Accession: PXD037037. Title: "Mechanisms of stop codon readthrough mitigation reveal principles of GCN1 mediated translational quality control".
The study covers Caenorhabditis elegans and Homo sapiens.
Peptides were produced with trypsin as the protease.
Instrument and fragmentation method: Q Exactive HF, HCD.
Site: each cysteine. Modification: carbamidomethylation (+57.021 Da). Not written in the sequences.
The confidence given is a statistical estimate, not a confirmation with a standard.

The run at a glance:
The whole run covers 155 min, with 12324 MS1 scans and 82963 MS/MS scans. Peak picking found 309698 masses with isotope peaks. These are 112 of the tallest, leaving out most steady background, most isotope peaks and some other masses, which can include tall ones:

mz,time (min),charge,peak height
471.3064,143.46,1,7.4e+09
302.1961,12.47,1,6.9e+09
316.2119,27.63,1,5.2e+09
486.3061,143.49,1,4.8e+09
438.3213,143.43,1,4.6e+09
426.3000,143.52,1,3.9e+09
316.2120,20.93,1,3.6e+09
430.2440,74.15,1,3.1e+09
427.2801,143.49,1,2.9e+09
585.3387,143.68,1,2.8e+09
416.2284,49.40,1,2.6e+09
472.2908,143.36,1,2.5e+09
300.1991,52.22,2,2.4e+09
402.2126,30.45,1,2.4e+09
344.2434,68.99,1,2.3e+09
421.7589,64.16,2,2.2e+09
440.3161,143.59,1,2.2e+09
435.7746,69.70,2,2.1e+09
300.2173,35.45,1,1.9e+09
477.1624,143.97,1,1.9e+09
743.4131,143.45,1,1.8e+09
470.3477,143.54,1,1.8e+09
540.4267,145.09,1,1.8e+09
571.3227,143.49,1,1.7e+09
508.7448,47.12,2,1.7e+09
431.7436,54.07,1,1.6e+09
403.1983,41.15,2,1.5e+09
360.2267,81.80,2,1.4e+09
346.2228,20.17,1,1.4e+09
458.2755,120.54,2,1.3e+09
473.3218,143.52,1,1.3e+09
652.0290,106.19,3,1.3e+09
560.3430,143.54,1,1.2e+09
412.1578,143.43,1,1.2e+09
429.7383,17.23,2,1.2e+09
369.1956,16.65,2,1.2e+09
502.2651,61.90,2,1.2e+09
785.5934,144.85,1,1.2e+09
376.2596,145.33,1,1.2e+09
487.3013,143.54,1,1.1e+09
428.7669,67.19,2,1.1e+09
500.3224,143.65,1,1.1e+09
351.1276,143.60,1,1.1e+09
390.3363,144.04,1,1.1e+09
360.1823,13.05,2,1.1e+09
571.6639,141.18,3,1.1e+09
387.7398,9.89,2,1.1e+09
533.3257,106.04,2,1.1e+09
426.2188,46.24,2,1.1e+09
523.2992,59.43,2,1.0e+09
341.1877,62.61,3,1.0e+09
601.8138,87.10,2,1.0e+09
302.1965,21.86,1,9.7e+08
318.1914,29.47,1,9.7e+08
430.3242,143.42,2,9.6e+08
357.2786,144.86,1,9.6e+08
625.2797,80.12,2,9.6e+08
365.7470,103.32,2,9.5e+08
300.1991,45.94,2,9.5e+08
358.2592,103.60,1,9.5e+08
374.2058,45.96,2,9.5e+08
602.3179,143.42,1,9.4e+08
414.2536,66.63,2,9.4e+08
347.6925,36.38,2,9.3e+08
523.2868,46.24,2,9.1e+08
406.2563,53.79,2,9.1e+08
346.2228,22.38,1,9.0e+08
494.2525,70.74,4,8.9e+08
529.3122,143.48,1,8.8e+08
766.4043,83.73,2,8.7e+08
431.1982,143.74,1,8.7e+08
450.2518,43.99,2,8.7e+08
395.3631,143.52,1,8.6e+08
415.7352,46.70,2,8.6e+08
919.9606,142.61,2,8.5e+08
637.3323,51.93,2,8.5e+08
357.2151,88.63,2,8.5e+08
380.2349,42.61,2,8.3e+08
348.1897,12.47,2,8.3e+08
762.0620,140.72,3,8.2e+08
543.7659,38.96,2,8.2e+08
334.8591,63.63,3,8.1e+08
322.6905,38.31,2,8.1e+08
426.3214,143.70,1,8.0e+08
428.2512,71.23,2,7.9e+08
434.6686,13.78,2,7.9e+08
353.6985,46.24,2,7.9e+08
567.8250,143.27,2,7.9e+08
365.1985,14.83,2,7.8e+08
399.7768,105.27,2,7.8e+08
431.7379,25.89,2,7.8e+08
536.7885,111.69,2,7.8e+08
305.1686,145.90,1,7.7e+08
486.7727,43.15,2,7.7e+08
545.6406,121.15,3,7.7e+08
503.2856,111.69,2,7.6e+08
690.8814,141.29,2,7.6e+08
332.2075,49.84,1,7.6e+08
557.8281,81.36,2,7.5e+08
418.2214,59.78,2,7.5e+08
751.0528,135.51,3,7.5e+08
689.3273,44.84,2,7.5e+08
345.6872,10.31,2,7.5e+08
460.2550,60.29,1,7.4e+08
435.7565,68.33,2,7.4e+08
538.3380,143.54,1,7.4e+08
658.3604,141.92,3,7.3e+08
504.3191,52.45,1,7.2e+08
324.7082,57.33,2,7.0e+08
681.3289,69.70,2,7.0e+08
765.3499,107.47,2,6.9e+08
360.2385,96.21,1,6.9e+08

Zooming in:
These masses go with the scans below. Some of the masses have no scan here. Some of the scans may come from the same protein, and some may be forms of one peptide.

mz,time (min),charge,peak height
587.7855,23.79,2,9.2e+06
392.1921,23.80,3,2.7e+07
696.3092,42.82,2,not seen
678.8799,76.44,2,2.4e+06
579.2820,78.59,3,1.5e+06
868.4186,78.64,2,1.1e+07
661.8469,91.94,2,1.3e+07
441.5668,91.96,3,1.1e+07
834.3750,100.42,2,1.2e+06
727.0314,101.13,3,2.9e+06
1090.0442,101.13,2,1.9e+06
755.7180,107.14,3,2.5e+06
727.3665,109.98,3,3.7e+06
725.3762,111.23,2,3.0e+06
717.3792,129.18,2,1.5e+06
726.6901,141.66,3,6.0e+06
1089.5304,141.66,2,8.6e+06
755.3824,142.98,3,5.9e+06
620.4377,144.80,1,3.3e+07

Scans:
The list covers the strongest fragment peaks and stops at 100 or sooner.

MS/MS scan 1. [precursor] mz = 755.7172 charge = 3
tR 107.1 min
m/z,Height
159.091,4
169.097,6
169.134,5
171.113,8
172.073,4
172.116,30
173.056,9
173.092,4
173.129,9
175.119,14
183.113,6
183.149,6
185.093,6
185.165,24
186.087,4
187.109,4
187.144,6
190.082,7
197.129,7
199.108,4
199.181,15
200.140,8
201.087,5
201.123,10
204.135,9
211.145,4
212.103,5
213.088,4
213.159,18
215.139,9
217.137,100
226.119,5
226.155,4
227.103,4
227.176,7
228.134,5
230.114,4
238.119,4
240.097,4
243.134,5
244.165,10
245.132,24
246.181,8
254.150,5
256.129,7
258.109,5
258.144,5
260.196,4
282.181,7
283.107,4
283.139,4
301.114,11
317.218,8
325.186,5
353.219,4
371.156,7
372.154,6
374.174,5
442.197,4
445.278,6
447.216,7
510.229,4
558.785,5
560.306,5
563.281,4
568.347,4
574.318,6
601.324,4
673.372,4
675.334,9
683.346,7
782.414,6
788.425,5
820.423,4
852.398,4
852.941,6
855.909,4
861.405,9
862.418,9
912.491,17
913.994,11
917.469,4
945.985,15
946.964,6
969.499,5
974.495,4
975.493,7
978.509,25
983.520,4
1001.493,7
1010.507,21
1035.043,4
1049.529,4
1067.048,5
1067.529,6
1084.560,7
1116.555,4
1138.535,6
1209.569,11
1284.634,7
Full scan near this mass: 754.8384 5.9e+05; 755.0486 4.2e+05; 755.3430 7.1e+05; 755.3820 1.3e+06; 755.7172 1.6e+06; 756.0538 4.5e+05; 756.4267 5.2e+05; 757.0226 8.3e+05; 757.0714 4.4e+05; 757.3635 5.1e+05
Proposed peptide: MLEGEETRVGLTQM(ox)VEQAVK with an M+1 precursor
ID confidence: secure, 99%
Other candidates: nothing close
Source protein: Intermediate filament protein ifb-1 (ifb-1, Q19289)
Peak identities: 217.137: a2 | 245.132: b2 | 246.181: y2 | 317.218: y3 | 374.174: b3 | 445.278: y4 | 574.318: y5 | 601.324: y11-H2O^2+ | 788.425: y14^2+ | 820.423: y7 | 852.941: y15^2+ | 917.469: y16^2+ | 945.985: y17^2+ | 978.509: y18-CH4SO^2+ | 1001.493: y18-H2O^2+ | 1010.507: y18^2+ | 1035.043: y19-CH4SO^2+ | 1049.529: y9 | 1067.048: y19^2+

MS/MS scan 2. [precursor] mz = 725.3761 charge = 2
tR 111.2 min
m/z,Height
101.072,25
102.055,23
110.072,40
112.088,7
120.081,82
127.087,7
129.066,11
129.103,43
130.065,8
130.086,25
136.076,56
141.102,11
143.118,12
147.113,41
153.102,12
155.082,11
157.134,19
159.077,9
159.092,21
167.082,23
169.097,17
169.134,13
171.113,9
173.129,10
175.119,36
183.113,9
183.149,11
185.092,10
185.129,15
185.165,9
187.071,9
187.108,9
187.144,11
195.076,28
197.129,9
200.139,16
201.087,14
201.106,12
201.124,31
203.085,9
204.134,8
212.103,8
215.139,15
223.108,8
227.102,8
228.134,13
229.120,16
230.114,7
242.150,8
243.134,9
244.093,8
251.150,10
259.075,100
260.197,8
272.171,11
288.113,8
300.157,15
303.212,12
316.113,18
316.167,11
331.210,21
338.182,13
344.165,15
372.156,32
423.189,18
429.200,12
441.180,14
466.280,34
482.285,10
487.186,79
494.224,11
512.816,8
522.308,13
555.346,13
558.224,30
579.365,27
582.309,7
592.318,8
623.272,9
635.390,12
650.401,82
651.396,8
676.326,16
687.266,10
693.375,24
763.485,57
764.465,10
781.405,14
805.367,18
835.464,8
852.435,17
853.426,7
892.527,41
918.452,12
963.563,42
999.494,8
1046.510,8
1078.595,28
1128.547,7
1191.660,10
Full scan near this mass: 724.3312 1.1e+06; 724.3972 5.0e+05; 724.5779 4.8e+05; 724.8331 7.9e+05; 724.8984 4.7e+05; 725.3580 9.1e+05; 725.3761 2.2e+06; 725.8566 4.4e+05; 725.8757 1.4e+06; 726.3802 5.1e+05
Proposed peptide: (pyro)-QM(ox)LDAEIAIYRK
ID confidence: secure, 99%
Other candidates: nothing close
Source protein: Intermediate filament protein ifb-1 (ifb-1, Q19289)
Peak identities: 101.072: Q immonium | 102.055: E immonium | 112.088: R-NH3 immonium | 129.103: y1-H2O | 130.086: y1-NH3 | 136.076: Y immonium | 147.113: y1 | 195.076: b2-CH4SO | 259.075: b2 | 300.157: int(LDA) | 303.212: y2 | 316.113: int(DAE) | 344.165: a3 | 372.156: b3 | 423.189: b4-CH4SO | 429.200: int(LDAE) | 466.280: y3 | 482.285: y8^2+ | 487.186: b4 | 494.224: b5-CH4SO | 558.224: b5 | 579.365: y4 | 623.272: b6-CH4SO | 650.401: y5 | 687.266: b6 | 693.375: prec-CH4SO^2+ | 763.485: y6 | 892.527: y7 | 963.563: y8 | 1078.595: y9 | 1191.660: y10

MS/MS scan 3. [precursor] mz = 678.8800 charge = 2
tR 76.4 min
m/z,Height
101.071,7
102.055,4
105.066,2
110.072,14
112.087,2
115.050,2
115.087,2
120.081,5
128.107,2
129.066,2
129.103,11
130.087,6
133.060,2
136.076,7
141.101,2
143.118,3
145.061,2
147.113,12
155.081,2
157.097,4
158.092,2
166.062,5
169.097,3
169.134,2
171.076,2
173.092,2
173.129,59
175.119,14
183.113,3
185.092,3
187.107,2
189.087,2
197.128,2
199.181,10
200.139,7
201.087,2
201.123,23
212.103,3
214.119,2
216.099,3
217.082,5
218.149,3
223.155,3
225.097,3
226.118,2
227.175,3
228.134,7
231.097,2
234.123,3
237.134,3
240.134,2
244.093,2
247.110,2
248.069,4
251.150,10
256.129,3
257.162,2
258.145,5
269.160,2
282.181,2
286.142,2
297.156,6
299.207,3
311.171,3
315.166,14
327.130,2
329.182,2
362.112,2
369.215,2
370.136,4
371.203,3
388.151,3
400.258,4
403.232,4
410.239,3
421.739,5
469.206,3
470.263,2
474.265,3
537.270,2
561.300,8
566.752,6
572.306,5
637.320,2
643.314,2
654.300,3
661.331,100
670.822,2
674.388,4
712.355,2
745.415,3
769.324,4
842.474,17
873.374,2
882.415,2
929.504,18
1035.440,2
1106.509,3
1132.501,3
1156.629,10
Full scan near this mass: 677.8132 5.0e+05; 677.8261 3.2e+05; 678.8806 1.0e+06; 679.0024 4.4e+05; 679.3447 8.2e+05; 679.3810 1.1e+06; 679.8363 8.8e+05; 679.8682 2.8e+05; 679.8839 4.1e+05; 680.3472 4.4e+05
Proposed peptide: TVGGISPALSANAAK
ID confidence: secure, 99%
Other candidates: nothing close
Source protein: Intermediate filament protein ifb-1 (ifb-1, Q19289)
Peak identities: 129.103: y1-H2O | 130.087: y1-NH3 | 147.113: y1 | 173.129: a2 | 183.113: b2-H2O | 200.139: y2-H2O | 201.123: b2 | 214.119: int(VGG) | 218.149: y2 | 228.134: int(GGI) | 240.134: b3-H2O | 256.129: int(SPA) | 258.145: b3 | 282.181: int(PAL) | 297.156: b4-H2O | 315.166: b4 | 329.182: y7-NH3^2+ | 369.215: int(ISPA) | 403.232: y4 | 410.239: b5-H2O | 421.739: y9^2+ | 474.265: y5 | 561.300: y6 | 674.388: y7 | 745.415: y8 | 842.474: y9 | 929.504: y10 | 1156.629: y13

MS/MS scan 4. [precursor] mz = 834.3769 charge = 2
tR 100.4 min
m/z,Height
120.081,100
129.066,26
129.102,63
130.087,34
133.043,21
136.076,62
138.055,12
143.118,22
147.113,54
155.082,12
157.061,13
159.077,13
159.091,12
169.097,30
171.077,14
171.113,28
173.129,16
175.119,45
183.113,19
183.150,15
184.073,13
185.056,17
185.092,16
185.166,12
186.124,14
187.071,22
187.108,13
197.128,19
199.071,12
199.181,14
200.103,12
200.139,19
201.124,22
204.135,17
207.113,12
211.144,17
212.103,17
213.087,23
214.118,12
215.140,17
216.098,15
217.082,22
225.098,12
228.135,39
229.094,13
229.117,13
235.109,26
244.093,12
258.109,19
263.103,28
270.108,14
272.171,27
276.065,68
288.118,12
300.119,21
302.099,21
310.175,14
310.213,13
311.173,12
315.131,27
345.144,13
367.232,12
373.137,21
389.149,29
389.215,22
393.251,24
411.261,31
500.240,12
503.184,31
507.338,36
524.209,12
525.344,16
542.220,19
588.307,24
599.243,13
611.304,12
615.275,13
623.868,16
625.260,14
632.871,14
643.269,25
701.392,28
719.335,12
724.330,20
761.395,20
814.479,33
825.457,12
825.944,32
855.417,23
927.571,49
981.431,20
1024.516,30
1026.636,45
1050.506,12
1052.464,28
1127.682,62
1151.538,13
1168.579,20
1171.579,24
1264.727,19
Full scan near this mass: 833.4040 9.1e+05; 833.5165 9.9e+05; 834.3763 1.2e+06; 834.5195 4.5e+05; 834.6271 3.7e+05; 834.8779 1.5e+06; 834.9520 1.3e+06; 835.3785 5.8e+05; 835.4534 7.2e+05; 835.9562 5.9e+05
Proposed peptide: CDLNLADFNSENAGK
ID confidence: probable, 90%
Other candidates: nothing close
Source protein: Retinol dehydrogenase 13 (dhs-24, Q9U1Y6)
Peak identities: 120.081: F immonium | 129.102: y1-H2O | 130.087: y1-NH3 | 133.043: a1 | 147.113: y1 | 186.124: y2-H2O | 187.108: y2-NH3 | 204.135: y2 | 276.065: b2 | 315.131: int(ENA) | 389.149: b3 | 389.215: y4 | 500.240: y5-H2O | 599.243: b5-NH3 | 719.335: y7 | 981.431: y9 | 1052.464: y10

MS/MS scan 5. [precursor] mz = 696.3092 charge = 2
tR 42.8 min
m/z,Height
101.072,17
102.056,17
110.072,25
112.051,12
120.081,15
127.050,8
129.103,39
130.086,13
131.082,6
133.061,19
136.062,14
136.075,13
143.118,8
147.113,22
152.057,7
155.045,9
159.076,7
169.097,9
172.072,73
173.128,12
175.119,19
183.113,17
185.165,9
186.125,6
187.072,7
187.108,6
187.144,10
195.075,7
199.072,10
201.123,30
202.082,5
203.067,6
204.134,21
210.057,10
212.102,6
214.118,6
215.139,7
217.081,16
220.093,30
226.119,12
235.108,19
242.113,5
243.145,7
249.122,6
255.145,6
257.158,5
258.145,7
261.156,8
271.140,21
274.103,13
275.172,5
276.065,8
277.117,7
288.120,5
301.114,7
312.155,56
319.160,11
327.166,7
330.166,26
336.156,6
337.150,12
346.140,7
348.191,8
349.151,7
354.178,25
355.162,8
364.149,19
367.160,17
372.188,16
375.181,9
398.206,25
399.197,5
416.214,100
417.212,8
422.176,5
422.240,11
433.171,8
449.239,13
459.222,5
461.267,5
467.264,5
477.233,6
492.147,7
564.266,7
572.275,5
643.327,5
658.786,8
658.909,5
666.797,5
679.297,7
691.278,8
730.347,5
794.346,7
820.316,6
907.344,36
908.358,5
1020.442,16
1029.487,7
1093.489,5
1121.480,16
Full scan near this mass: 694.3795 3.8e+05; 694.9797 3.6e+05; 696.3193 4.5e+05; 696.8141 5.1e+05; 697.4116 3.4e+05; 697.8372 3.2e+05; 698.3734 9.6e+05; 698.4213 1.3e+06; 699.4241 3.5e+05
Proposed peptide: GNVTISECDPN(deam)GK
ID confidence: secure, 99%
Other candidates: nothing close
Source protein: Intermediate filament protein ifb-1 (ifb-1, Q19289)
Peak identities: 102.056: E immonium | 129.103: y1-H2O | 130.086: y1-NH3 | 147.113: y1 | 155.045: b2-NH3 | 172.072: b2 | 186.125: y2-H2O | 187.108: y2-NH3 | 204.134: y2 | 243.145: a3 | 271.140: b3 | 312.155: int(ISE-H2O) | 319.160: y3 | 330.166: int(ISE) | 346.140: y6^2+ | 354.178: b4-H2O | 355.162: b4-NH3 | 372.188: b4 | 398.206: y4-H2O | 416.214: y4 | 467.264: b5-H2O | 691.278: y6 | 820.316: y7 | 907.344: y8 | 1020.442: y9 | 1121.480: y10

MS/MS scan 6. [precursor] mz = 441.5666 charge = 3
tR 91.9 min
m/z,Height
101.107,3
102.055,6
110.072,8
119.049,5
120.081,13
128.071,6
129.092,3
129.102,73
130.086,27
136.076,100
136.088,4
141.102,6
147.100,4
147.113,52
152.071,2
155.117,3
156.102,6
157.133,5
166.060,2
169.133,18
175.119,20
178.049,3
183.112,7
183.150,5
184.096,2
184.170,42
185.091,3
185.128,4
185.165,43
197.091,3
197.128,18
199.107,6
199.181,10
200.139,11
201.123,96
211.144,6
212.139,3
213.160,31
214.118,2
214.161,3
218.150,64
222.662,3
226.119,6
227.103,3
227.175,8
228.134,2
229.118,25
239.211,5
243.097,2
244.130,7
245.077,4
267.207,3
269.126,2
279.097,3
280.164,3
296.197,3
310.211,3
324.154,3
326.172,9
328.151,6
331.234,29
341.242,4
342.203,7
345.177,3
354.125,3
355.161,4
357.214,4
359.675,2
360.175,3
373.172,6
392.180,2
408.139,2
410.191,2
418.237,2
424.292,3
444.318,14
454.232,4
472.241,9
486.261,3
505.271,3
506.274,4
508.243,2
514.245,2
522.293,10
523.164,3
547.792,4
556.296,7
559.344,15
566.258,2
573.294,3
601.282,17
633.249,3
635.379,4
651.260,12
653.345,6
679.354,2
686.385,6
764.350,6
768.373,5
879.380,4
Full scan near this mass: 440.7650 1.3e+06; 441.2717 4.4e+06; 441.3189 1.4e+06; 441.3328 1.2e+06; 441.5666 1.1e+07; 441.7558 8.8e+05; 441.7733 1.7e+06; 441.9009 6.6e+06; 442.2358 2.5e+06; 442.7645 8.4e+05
Proposed peptide: DIKDEYDIIAK
ID confidence: secure, 99%
Other candidates: nothing close
Source protein: Intermediate filament protein ifb-1 (ifb-1, Q19289)
Peak identities: 101.107: K immonium | 102.055: E immonium | 129.102: y1-H2O | 130.086: y1-NH3 | 136.076: Y immonium | 147.113: y1 | 157.133: int(IA-CO) | 185.128: int(IA) | 199.181: int(II-CO) | 200.139: y2-H2O | 201.123: a2 | 218.150: y2 | 222.662: y4^2+ | 227.175: int(II) | 229.118: b2 | 244.130: int(KD) | 245.077: int(DE) | 279.097: int(YD) | 331.234: y3 | 342.203: int(DII) | 355.161: int(KDE-H2O) | 357.214: b3 | 373.172: int(KDE) | 392.180: int(YDI) | 408.139: int(DEY) | 444.318: y4 | 454.232: b4-H2O | 472.241: b4 | 523.164: int(DEYD) | 547.792: y9^2+ | 559.344: y5 | 601.282: b5 | 764.350: b6 | 879.380: b7

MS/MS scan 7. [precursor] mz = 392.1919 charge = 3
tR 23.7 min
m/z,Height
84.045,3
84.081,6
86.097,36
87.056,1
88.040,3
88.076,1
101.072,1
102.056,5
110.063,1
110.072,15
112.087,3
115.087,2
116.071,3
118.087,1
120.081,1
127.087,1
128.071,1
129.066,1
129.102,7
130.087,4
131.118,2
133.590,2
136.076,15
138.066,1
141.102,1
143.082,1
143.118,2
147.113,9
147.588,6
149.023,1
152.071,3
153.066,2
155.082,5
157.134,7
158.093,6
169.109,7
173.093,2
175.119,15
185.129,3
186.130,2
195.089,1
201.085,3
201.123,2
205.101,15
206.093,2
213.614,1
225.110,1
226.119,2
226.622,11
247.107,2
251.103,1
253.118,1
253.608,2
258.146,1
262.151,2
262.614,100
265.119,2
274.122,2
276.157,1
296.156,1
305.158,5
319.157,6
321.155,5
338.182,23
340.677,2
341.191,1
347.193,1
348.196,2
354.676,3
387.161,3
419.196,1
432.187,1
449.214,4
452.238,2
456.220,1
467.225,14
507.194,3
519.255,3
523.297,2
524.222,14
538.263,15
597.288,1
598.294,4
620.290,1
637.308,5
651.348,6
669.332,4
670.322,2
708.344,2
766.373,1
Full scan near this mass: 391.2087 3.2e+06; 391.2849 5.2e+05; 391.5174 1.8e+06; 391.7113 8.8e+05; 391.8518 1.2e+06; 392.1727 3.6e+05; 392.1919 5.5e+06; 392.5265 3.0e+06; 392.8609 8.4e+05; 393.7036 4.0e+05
Proposed peptide: HRDDLAEYR
ID confidence: secure, 99%
Other candidates: nothing close
Source protein: Intermediate filament protein ifb-1 (ifb-1, Q19289)
Peak identities: 84.045: E-H2O immonium | 86.097: L/I immonium | 88.040: D immonium | 102.056: E immonium | 110.072: H immonium | 112.087: R-NH3 immonium | 136.076: Y immonium | 147.588: b2^2+ | 157.134: int(LA-CO) | 158.093: y1-NH3 | 173.093: int(AE-CO) | 175.119: y1 | 185.129: int(LA) | 201.085: int(AE) | 205.101: b3^2+ | 225.110: y3-H2O^2+ | 253.608: b4-H2O^2+ | 262.614: b4^2+ | 276.157: b2-H2O | 319.157: b5^2+ | 321.155: y2-NH3 | 338.182: y2 | 354.676: b6^2+ | 387.161: int(RDD) | 419.196: b7^2+ | 449.214: y3-H2O | 467.225: y3 | 507.194: b4-NH3 | 519.255: y8^2+ | 524.222: b4 | 538.263: y4 | 637.308: b5 | 651.348: y5 | 708.344: b6 | 766.373: y6

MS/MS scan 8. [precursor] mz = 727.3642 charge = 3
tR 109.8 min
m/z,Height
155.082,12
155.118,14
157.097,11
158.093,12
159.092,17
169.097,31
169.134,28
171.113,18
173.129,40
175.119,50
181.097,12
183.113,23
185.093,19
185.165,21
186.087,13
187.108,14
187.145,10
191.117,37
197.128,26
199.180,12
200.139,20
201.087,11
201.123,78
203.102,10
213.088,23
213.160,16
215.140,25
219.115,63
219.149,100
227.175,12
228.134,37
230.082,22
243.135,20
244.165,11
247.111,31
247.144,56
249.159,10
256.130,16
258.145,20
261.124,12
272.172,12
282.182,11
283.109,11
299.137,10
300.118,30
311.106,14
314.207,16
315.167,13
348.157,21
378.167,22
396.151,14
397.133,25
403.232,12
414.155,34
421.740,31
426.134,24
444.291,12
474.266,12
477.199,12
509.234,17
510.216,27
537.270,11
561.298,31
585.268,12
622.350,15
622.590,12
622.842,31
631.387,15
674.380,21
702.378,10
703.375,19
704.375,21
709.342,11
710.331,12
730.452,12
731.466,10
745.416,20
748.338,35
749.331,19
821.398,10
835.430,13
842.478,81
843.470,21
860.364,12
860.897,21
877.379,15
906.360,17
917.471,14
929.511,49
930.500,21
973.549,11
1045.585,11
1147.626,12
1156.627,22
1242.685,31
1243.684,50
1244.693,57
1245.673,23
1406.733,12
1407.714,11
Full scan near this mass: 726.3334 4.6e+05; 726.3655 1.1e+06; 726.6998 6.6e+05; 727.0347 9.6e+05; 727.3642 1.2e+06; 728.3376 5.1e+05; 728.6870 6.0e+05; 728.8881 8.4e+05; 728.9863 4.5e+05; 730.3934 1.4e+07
Proposed peptide: M(ox)VTEMGSATVGGISPALSANAAK with an M+1 precursor
ID confidence: secure, 99%
Other candidates: nothing close
Source protein: Intermediate filament protein ifb-1 (ifb-1, Q19289)
Peak identities: 183.113: b2-CH4SO | 200.139: y2-H2O | 201.123: y2-NH3 | 219.115: a2 | 228.134: int(GGI) | 247.111: b2 | 256.130: int(SPA) | 258.145: int(TVG) | 282.182: int(PAL) | 315.167: int(TVGG) | 348.157: b3 | 403.232: y4 | 421.740: y9^2+ | 474.266: y5 | 477.199: b4 | 561.298: y6 | 674.380: y7 | 745.416: y8 | 842.478: y9 | 906.360: b9-H2O | 929.511: y10 | 1156.627: y13

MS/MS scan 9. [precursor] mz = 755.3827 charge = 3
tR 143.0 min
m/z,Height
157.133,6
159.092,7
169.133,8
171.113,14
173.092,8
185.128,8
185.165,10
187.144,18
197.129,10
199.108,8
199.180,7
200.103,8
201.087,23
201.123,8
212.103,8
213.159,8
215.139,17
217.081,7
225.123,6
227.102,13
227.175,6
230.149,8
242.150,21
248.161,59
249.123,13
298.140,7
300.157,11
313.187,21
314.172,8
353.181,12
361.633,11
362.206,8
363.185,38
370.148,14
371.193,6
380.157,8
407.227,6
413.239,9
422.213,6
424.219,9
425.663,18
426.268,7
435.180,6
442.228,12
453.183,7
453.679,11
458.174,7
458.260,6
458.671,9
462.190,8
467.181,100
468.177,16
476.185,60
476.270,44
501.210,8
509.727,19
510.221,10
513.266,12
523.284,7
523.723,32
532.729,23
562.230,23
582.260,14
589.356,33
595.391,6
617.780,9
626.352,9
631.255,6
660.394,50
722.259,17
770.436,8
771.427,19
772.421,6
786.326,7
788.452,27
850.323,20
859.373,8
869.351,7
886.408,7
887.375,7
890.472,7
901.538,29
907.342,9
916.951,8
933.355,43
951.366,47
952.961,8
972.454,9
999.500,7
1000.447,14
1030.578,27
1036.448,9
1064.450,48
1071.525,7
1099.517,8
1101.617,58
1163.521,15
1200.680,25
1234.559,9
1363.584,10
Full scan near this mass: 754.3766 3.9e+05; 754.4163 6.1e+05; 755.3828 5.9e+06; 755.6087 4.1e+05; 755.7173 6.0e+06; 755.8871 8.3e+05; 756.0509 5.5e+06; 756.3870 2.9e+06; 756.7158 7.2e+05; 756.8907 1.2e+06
Proposed peptide: M(ox)REECQTLVAELQALLDTK
ID confidence: secure, 99%
Other candidates: nothing close
Source protein: Intermediate filament protein ifb-1 (ifb-1, Q19289)
Peak identities: 157.133: int(AL-CO) | 171.113: int(VA) | 173.092: y3-H2O^2+ | 185.128: int(AL) | 185.165: int(LV-CO) | 187.144: int(TL-CO) | 197.129: int(TL-H2O) | 199.180: int(LL-CO) | 200.103: int(QA) | 201.087: int(AE) | 213.159: int(LV) | 215.139: int(TL) | 217.081: int(DT) | 227.175: int(LL) | 230.149: y2-H2O | 242.150: int(LQ) | 248.161: y2 | 300.157: int(VAE) | 313.187: int(LQA) | 314.172: int(AEL) | 353.181: int(ELQ-H2O) | 361.633: b5^2+ | 363.185: y3 | 371.193: int(ELQ) | 413.239: int(LVAE) | 425.663: b6^2+ | 426.268: int(LQAL) | 442.228: int(AELQ) | 458.260: y4-H2O | 467.181: b7-H2O^2+ | 476.185: b7^2+ | 476.270: y4 | 523.723: b8-H2O^2+ | 532.729: b8^2+ | 562.230: b4 | 582.260: b9^2+ | 589.356: y5 | 617.780: b10^2+ | 660.394: y6 | 722.259: b5 | 770.436: y7-H2O | 771.427: y7-NH3 | 788.452: y7 | 850.323: b6 | 901.538: y8 | 933.355: b7-H2O | 951.366: b7 | 1000.447: b8-CH4SO | 1030.578: y9 | 1036.448: a8 | 1064.450: b8 | 1099.517: b9-CH4SO | 1101.617: y10 | 1163.521: b9 | 1200.680: y11 | 1234.559: b10 | 1363.584: b11

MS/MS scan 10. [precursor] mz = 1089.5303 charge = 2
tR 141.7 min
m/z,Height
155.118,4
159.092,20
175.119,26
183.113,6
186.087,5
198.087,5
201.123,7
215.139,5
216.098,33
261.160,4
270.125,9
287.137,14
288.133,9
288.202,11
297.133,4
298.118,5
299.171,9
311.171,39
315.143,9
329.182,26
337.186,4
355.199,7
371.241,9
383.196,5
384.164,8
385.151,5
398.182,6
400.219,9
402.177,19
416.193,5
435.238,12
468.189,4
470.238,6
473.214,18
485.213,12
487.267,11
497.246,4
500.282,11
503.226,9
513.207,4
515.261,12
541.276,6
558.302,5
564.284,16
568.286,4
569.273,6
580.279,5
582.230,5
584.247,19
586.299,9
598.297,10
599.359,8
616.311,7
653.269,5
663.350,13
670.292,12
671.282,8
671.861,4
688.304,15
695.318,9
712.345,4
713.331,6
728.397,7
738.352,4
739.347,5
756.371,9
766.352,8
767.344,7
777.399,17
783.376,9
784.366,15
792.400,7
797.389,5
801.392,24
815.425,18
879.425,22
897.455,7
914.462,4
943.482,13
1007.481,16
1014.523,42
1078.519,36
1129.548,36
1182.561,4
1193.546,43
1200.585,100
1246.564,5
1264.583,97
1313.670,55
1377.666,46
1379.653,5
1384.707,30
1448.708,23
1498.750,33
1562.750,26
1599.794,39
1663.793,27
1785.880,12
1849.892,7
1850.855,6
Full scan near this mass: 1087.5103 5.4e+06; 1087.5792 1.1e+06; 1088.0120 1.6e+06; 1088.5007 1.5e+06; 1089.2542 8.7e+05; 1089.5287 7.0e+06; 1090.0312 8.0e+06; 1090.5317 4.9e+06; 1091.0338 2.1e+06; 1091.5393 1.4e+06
Proposed peptide: ISQWTNAIADAQSEVEM(ox)LR
ID confidence: secure, 99%
Other candidates: nothing close
Source protein: Intermediate filament protein ifb-1 (ifb-1, Q19289)
Peak identities: 159.092: W immonium | 175.119: y1 | 183.113: b2-H2O | 186.087: int(NA) | 198.087: int(SQ-H2O) | 201.123: b2 | 216.098: int(SQ) | 270.125: int(WT-H2O) | 287.137: int(TNA) | 288.133: int(WT) | 288.202: y2 | 299.171: int(NAI) | 311.171: b3-H2O | 315.143: int(QW) | 329.182: b3 | 371.241: y3-CH4SO | 384.164: int(SQW-H2O) | 398.182: int(QWT-H2O) | 400.219: int(TNAI) | 402.177: int(SQW) | 416.193: int(QWT) | 435.238: y3 | 473.214: int(WTNA) | 487.267: a4 | 497.246: b4-H2O | 500.282: y4-CH4SO | 503.226: int(SQWT) | 515.261: b4 | 564.284: y4 | 598.297: b5-H2O | 616.311: b5 | 663.350: y5 | 712.345: b6-H2O | 713.331: b6-NH3 | 728.397: y6-CH4SO | 783.376: b7-H2O | 784.366: b7-NH3 | 792.400: y6 | 801.392: b7 | 815.425: y7-CH4SO | 879.425: y7 | 897.455: b8-NH3 | 943.482: y8-CH4SO | 1007.481: y8 | 1014.523: y9-CH4SO | 1078.519: y9 | 1129.548: y10-CH4SO | 1193.546: y10 | 1200.585: y11-CH4SO | 1246.564: y11-H2O | 1264.583: y11 | 1313.670: y12-CH4SO | 1377.666: y12 | 1384.707: y13-CH4SO | 1448.708: y13 | 1498.750: y14-CH4SO | 1562.750: y14 | 1599.794: y15-CH4SO | 1663.793: y15 | 1785.880: y16-CH4SO | 1849.892: y16

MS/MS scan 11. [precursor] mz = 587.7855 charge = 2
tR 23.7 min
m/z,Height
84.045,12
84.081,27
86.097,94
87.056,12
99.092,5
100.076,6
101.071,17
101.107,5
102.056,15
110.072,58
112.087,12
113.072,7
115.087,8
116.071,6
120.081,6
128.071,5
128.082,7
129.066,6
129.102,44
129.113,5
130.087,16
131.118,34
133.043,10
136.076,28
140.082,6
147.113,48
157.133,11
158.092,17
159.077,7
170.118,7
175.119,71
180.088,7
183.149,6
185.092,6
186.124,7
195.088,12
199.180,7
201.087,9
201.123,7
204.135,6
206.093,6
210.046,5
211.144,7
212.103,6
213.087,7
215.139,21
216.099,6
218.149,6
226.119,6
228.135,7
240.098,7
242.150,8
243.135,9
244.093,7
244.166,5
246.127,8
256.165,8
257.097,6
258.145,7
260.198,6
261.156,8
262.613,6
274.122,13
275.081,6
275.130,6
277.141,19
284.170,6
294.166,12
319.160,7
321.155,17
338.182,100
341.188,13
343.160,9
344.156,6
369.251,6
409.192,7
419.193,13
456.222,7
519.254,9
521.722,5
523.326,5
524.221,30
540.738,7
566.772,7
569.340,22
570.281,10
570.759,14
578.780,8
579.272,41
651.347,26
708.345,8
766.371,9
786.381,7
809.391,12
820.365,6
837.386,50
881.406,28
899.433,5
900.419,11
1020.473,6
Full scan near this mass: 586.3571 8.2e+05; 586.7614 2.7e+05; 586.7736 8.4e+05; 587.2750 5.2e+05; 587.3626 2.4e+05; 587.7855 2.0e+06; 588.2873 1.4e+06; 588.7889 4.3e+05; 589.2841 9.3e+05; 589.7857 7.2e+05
The same neutral mass as scan 7, at another charge and at about the same time. The peaks in common include that scan's b5^2+, b6, b7^2+, y1, y2, y5, y6 and y8^2+.
Proposed peptide: HRDDLAEYR
ID confidence: secure, 99%
Other candidates: nothing close
Source protein: Intermediate filament protein ifb-1 (ifb-1, Q19289)
Peak identities: 84.045: E-H2O immonium | 86.097: L/I immonium | 102.056: E immonium | 110.072: H immonium | 112.087: R-NH3 immonium | 129.113: R immonium | 136.076: Y immonium | 158.092: y1-NH3 | 175.119: y1 | 201.087: int(AE) | 262.613: b4^2+ | 277.141: b2-NH3 | 294.166: b2 | 319.160: b5^2+ | 321.155: y2-NH3 | 338.182: y2 | 409.192: b3 | 419.193: b7^2+ | 519.254: y8^2+ | 524.221: b4 | 578.780: prec-H2O^2+ | 579.272: prec-NH3^2+ | 651.347: y5 | 708.345: b6 | 766.371: y6 | 809.391: a7 | 820.365: b7-NH3 | 837.386: b7 | 881.406: y7 | 1020.473: y8-NH3

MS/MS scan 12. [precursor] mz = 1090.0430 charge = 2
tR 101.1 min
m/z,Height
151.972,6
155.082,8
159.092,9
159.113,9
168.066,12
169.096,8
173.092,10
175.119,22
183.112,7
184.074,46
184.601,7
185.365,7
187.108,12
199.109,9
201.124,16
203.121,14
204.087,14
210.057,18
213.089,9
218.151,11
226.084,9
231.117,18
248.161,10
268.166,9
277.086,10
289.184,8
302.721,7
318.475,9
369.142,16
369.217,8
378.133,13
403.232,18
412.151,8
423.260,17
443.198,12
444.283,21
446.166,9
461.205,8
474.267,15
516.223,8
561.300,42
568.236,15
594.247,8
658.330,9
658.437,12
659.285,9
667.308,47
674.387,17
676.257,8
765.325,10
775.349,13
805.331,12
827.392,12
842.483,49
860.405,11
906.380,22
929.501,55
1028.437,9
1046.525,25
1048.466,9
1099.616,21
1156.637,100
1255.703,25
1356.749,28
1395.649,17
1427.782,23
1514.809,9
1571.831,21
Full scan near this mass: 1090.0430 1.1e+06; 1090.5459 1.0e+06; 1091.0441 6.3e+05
Against scan 3, the neutral mass is about 822.33 Da heavier. The peaks in common include that scan's y2, y4, y5, y6, y7, y9, y10 and y13.
Proposed peptide: MVTEM(ox)GSATVGGISPALSANAAK
ID confidence: secure, 99%
Other candidates: nothing close
Source protein: Intermediate filament protein ifb-1 (ifb-1, Q19289)
Peak identities: 155.082: int(AT-H2O) | 169.096: int(PA) | 173.092: int(AT) | 201.124: y2-NH3 | 203.121: a2 | 218.151: y2 | 231.117: b2 | 277.086: int(EM(ox)) | 289.184: y3 | 369.217: int(ISPA) | 378.133: int(TEM(ox)) | 403.232: y4 | 443.198: b4-H2O | 461.205: b4 | 474.267: y5 | 561.300: y6 | 674.387: y7 | 805.331: b8-H2O | 842.483: y9 | 906.380: b9-H2O | 929.501: y10 | 1099.616: y12 | 1156.637: y13 | 1255.703: y14 | 1356.749: y15 | 1427.782: y16 | 1514.809: y17 | 1571.831: y18

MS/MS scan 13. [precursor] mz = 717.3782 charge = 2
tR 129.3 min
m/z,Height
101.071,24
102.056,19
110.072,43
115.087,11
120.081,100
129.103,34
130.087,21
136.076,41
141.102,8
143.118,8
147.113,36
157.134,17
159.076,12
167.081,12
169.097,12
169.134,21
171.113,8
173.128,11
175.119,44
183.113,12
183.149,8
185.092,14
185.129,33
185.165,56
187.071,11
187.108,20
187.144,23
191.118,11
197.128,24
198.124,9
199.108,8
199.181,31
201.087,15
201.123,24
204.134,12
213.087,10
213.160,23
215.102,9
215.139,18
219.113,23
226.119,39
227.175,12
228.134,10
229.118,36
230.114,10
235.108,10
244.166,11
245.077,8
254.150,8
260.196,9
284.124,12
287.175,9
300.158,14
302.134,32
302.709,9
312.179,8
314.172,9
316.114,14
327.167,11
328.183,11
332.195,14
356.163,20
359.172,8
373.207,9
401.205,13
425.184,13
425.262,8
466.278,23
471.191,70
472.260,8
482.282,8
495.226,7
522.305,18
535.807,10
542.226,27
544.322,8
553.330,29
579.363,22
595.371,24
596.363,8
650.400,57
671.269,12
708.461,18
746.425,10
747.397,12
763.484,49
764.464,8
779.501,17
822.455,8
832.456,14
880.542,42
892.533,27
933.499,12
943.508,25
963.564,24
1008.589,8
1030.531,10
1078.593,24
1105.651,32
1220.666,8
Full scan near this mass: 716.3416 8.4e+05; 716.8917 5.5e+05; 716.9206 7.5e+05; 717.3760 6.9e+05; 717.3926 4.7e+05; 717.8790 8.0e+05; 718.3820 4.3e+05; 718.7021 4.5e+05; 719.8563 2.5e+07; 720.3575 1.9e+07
Against scan 2, this peptide measures about 16.00 Da lighter. Recurring here: that scan's y3, y4, y5, y6, y7, y8, y8^2+ and y9. Moved by the same mass: scan 2's b3 to 356.163, b4 to 471.191, b5 to 542.226, b6 to 671.269.
Proposed peptide: (pyro)-QMLDAEIAIYRK
ID confidence: secure, 99%
Other candidates: nothing close
Source protein: Intermediate filament protein ifb-1 (ifb-1, Q19289)
Peak identities: 101.071: Q immonium | 102.056: E immonium | 129.103: y1-H2O | 130.087: y1-NH3 | 136.076: Y immonium | 147.113: y1 | 300.158: int(LDA) | 314.172: int(AEI) | 316.114: int(DAE) | 356.163: b3 | 466.278: y3 | 471.191: b4 | 482.282: y8^2+ | 542.226: b5 | 579.363: y4 | 650.400: y5 | 671.269: b6 | 763.484: y6 | 892.533: y7 | 963.564: y8 | 1078.593: y9

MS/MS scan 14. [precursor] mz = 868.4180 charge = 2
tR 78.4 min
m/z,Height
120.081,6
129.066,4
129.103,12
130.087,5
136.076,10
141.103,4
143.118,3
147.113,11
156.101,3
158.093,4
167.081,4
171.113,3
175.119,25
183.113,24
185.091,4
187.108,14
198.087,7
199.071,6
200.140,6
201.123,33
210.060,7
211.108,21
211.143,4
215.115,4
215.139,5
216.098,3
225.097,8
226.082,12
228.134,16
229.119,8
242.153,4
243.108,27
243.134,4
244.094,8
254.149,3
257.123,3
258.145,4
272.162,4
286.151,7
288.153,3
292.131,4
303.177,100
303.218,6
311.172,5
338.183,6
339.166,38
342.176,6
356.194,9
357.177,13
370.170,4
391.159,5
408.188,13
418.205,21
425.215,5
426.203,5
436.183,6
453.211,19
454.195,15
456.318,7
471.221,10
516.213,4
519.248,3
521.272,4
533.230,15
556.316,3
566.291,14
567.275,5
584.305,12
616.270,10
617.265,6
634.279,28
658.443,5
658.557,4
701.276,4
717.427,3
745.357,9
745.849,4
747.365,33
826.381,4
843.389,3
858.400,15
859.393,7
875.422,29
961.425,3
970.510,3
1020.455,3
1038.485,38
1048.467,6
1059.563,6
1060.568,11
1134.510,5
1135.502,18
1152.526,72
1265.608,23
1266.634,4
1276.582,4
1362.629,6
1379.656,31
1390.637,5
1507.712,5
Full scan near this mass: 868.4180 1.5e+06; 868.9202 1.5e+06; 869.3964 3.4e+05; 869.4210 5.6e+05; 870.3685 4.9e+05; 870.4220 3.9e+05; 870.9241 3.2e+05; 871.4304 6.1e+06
Proposed peptide: EVQNLNYQLTDDQR
ID confidence: secure, 99%
Other candidates: nothing close
Source protein: Intermediate filament protein ifb-1 (ifb-1, Q19289)
Peak identities: 136.076: Y immonium | 158.093: y1-NH3 | 175.119: y1 | 200.140: int(VQ-CO) | 201.123: a2 | 211.108: b2-H2O | 215.115: int(QN-CO) | 215.139: int(LT) | 216.098: int(DQ-CO) | 228.134: int(VQ) | 229.119: b2 | 243.108: int(QN) | 244.094: int(DQ) | 286.151: y2-NH3 | 292.131: int(YQ) | 303.177: y2 | 339.166: b3-H2O | 342.176: int(VQN) | 356.194: int(QNL) | 357.177: b3 | 418.205: y3 | 453.211: b4-H2O | 454.195: b4-NH3 | 471.221: b4 | 533.230: y4 | 566.291: b5-H2O | 567.275: b5-NH3 | 584.305: b5 | 616.270: y5-H2O | 634.279: y5 | 745.357: y12-H2O^2+ | 745.849: y12-NH3^2+ | 747.365: y6 | 858.400: y7-NH3 | 875.422: y7 | 1038.485: y8 | 1134.510: y9-H2O | 1135.502: y9-NH3 | 1152.526: y9 | 1265.608: y10 | 1362.629: y11-NH3 | 1379.656: y11 | 1507.712: y12

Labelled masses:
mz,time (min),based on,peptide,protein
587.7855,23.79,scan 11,HRDDLAEYR,ifb-1
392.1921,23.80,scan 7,HRDDLAEYR,ifb-1
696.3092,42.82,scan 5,GNVTISECDPN(deam)GK,ifb-1
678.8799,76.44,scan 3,TVGGISPALSANAAK,ifb-1
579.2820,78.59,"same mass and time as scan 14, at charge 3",EVQNLNYQLTDDQR,ifb-1
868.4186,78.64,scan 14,EVQNLNYQLTDDQR,ifb-1
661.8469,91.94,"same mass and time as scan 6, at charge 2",DIKDEYDIIAK,ifb-1
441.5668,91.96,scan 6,DIKDEYDIIAK,ifb-1
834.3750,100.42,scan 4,CDLNLADFNSENAGK,dhs-24
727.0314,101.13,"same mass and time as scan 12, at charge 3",MVTEM(ox)GSATVGGISPALSANAAK,ifb-1
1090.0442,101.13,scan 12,MVTEM(ox)GSATVGGISPALSANAAK,ifb-1
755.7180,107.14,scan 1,MLEGEETRVGLTQM(ox)VEQAVK with an M+1 precursor,ifb-1
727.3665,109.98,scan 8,M(ox)VTEMGSATVGGISPALSANAAK with an M+1 precursor,ifb-1
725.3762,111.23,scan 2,(pyro)-QM(ox)LDAEIAIYRK,ifb-1
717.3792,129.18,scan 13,(pyro)-QMLDAEIAIYRK,ifb-1
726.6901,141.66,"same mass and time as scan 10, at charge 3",ISQWTNAIADAQSEVEM(ox)LR,ifb-1
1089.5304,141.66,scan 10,ISQWTNAIADAQSEVEM(ox)LR,ifb-1
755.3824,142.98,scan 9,M(ox)REECQTLVAELQALLDTK,ifb-1
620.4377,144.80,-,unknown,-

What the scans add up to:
- Scans 1, 2, 3, 5, 6, 7, 8, 9, 10, 11, 12, 13 and 14: 10 peptides of Intermediate filament protein ifb-1 (ifb-1, Q19289). These scans cover residues 50-72, 159-167, 184-202, 293-303, 365-378, 394-444 and 476-488 of its 589 residues.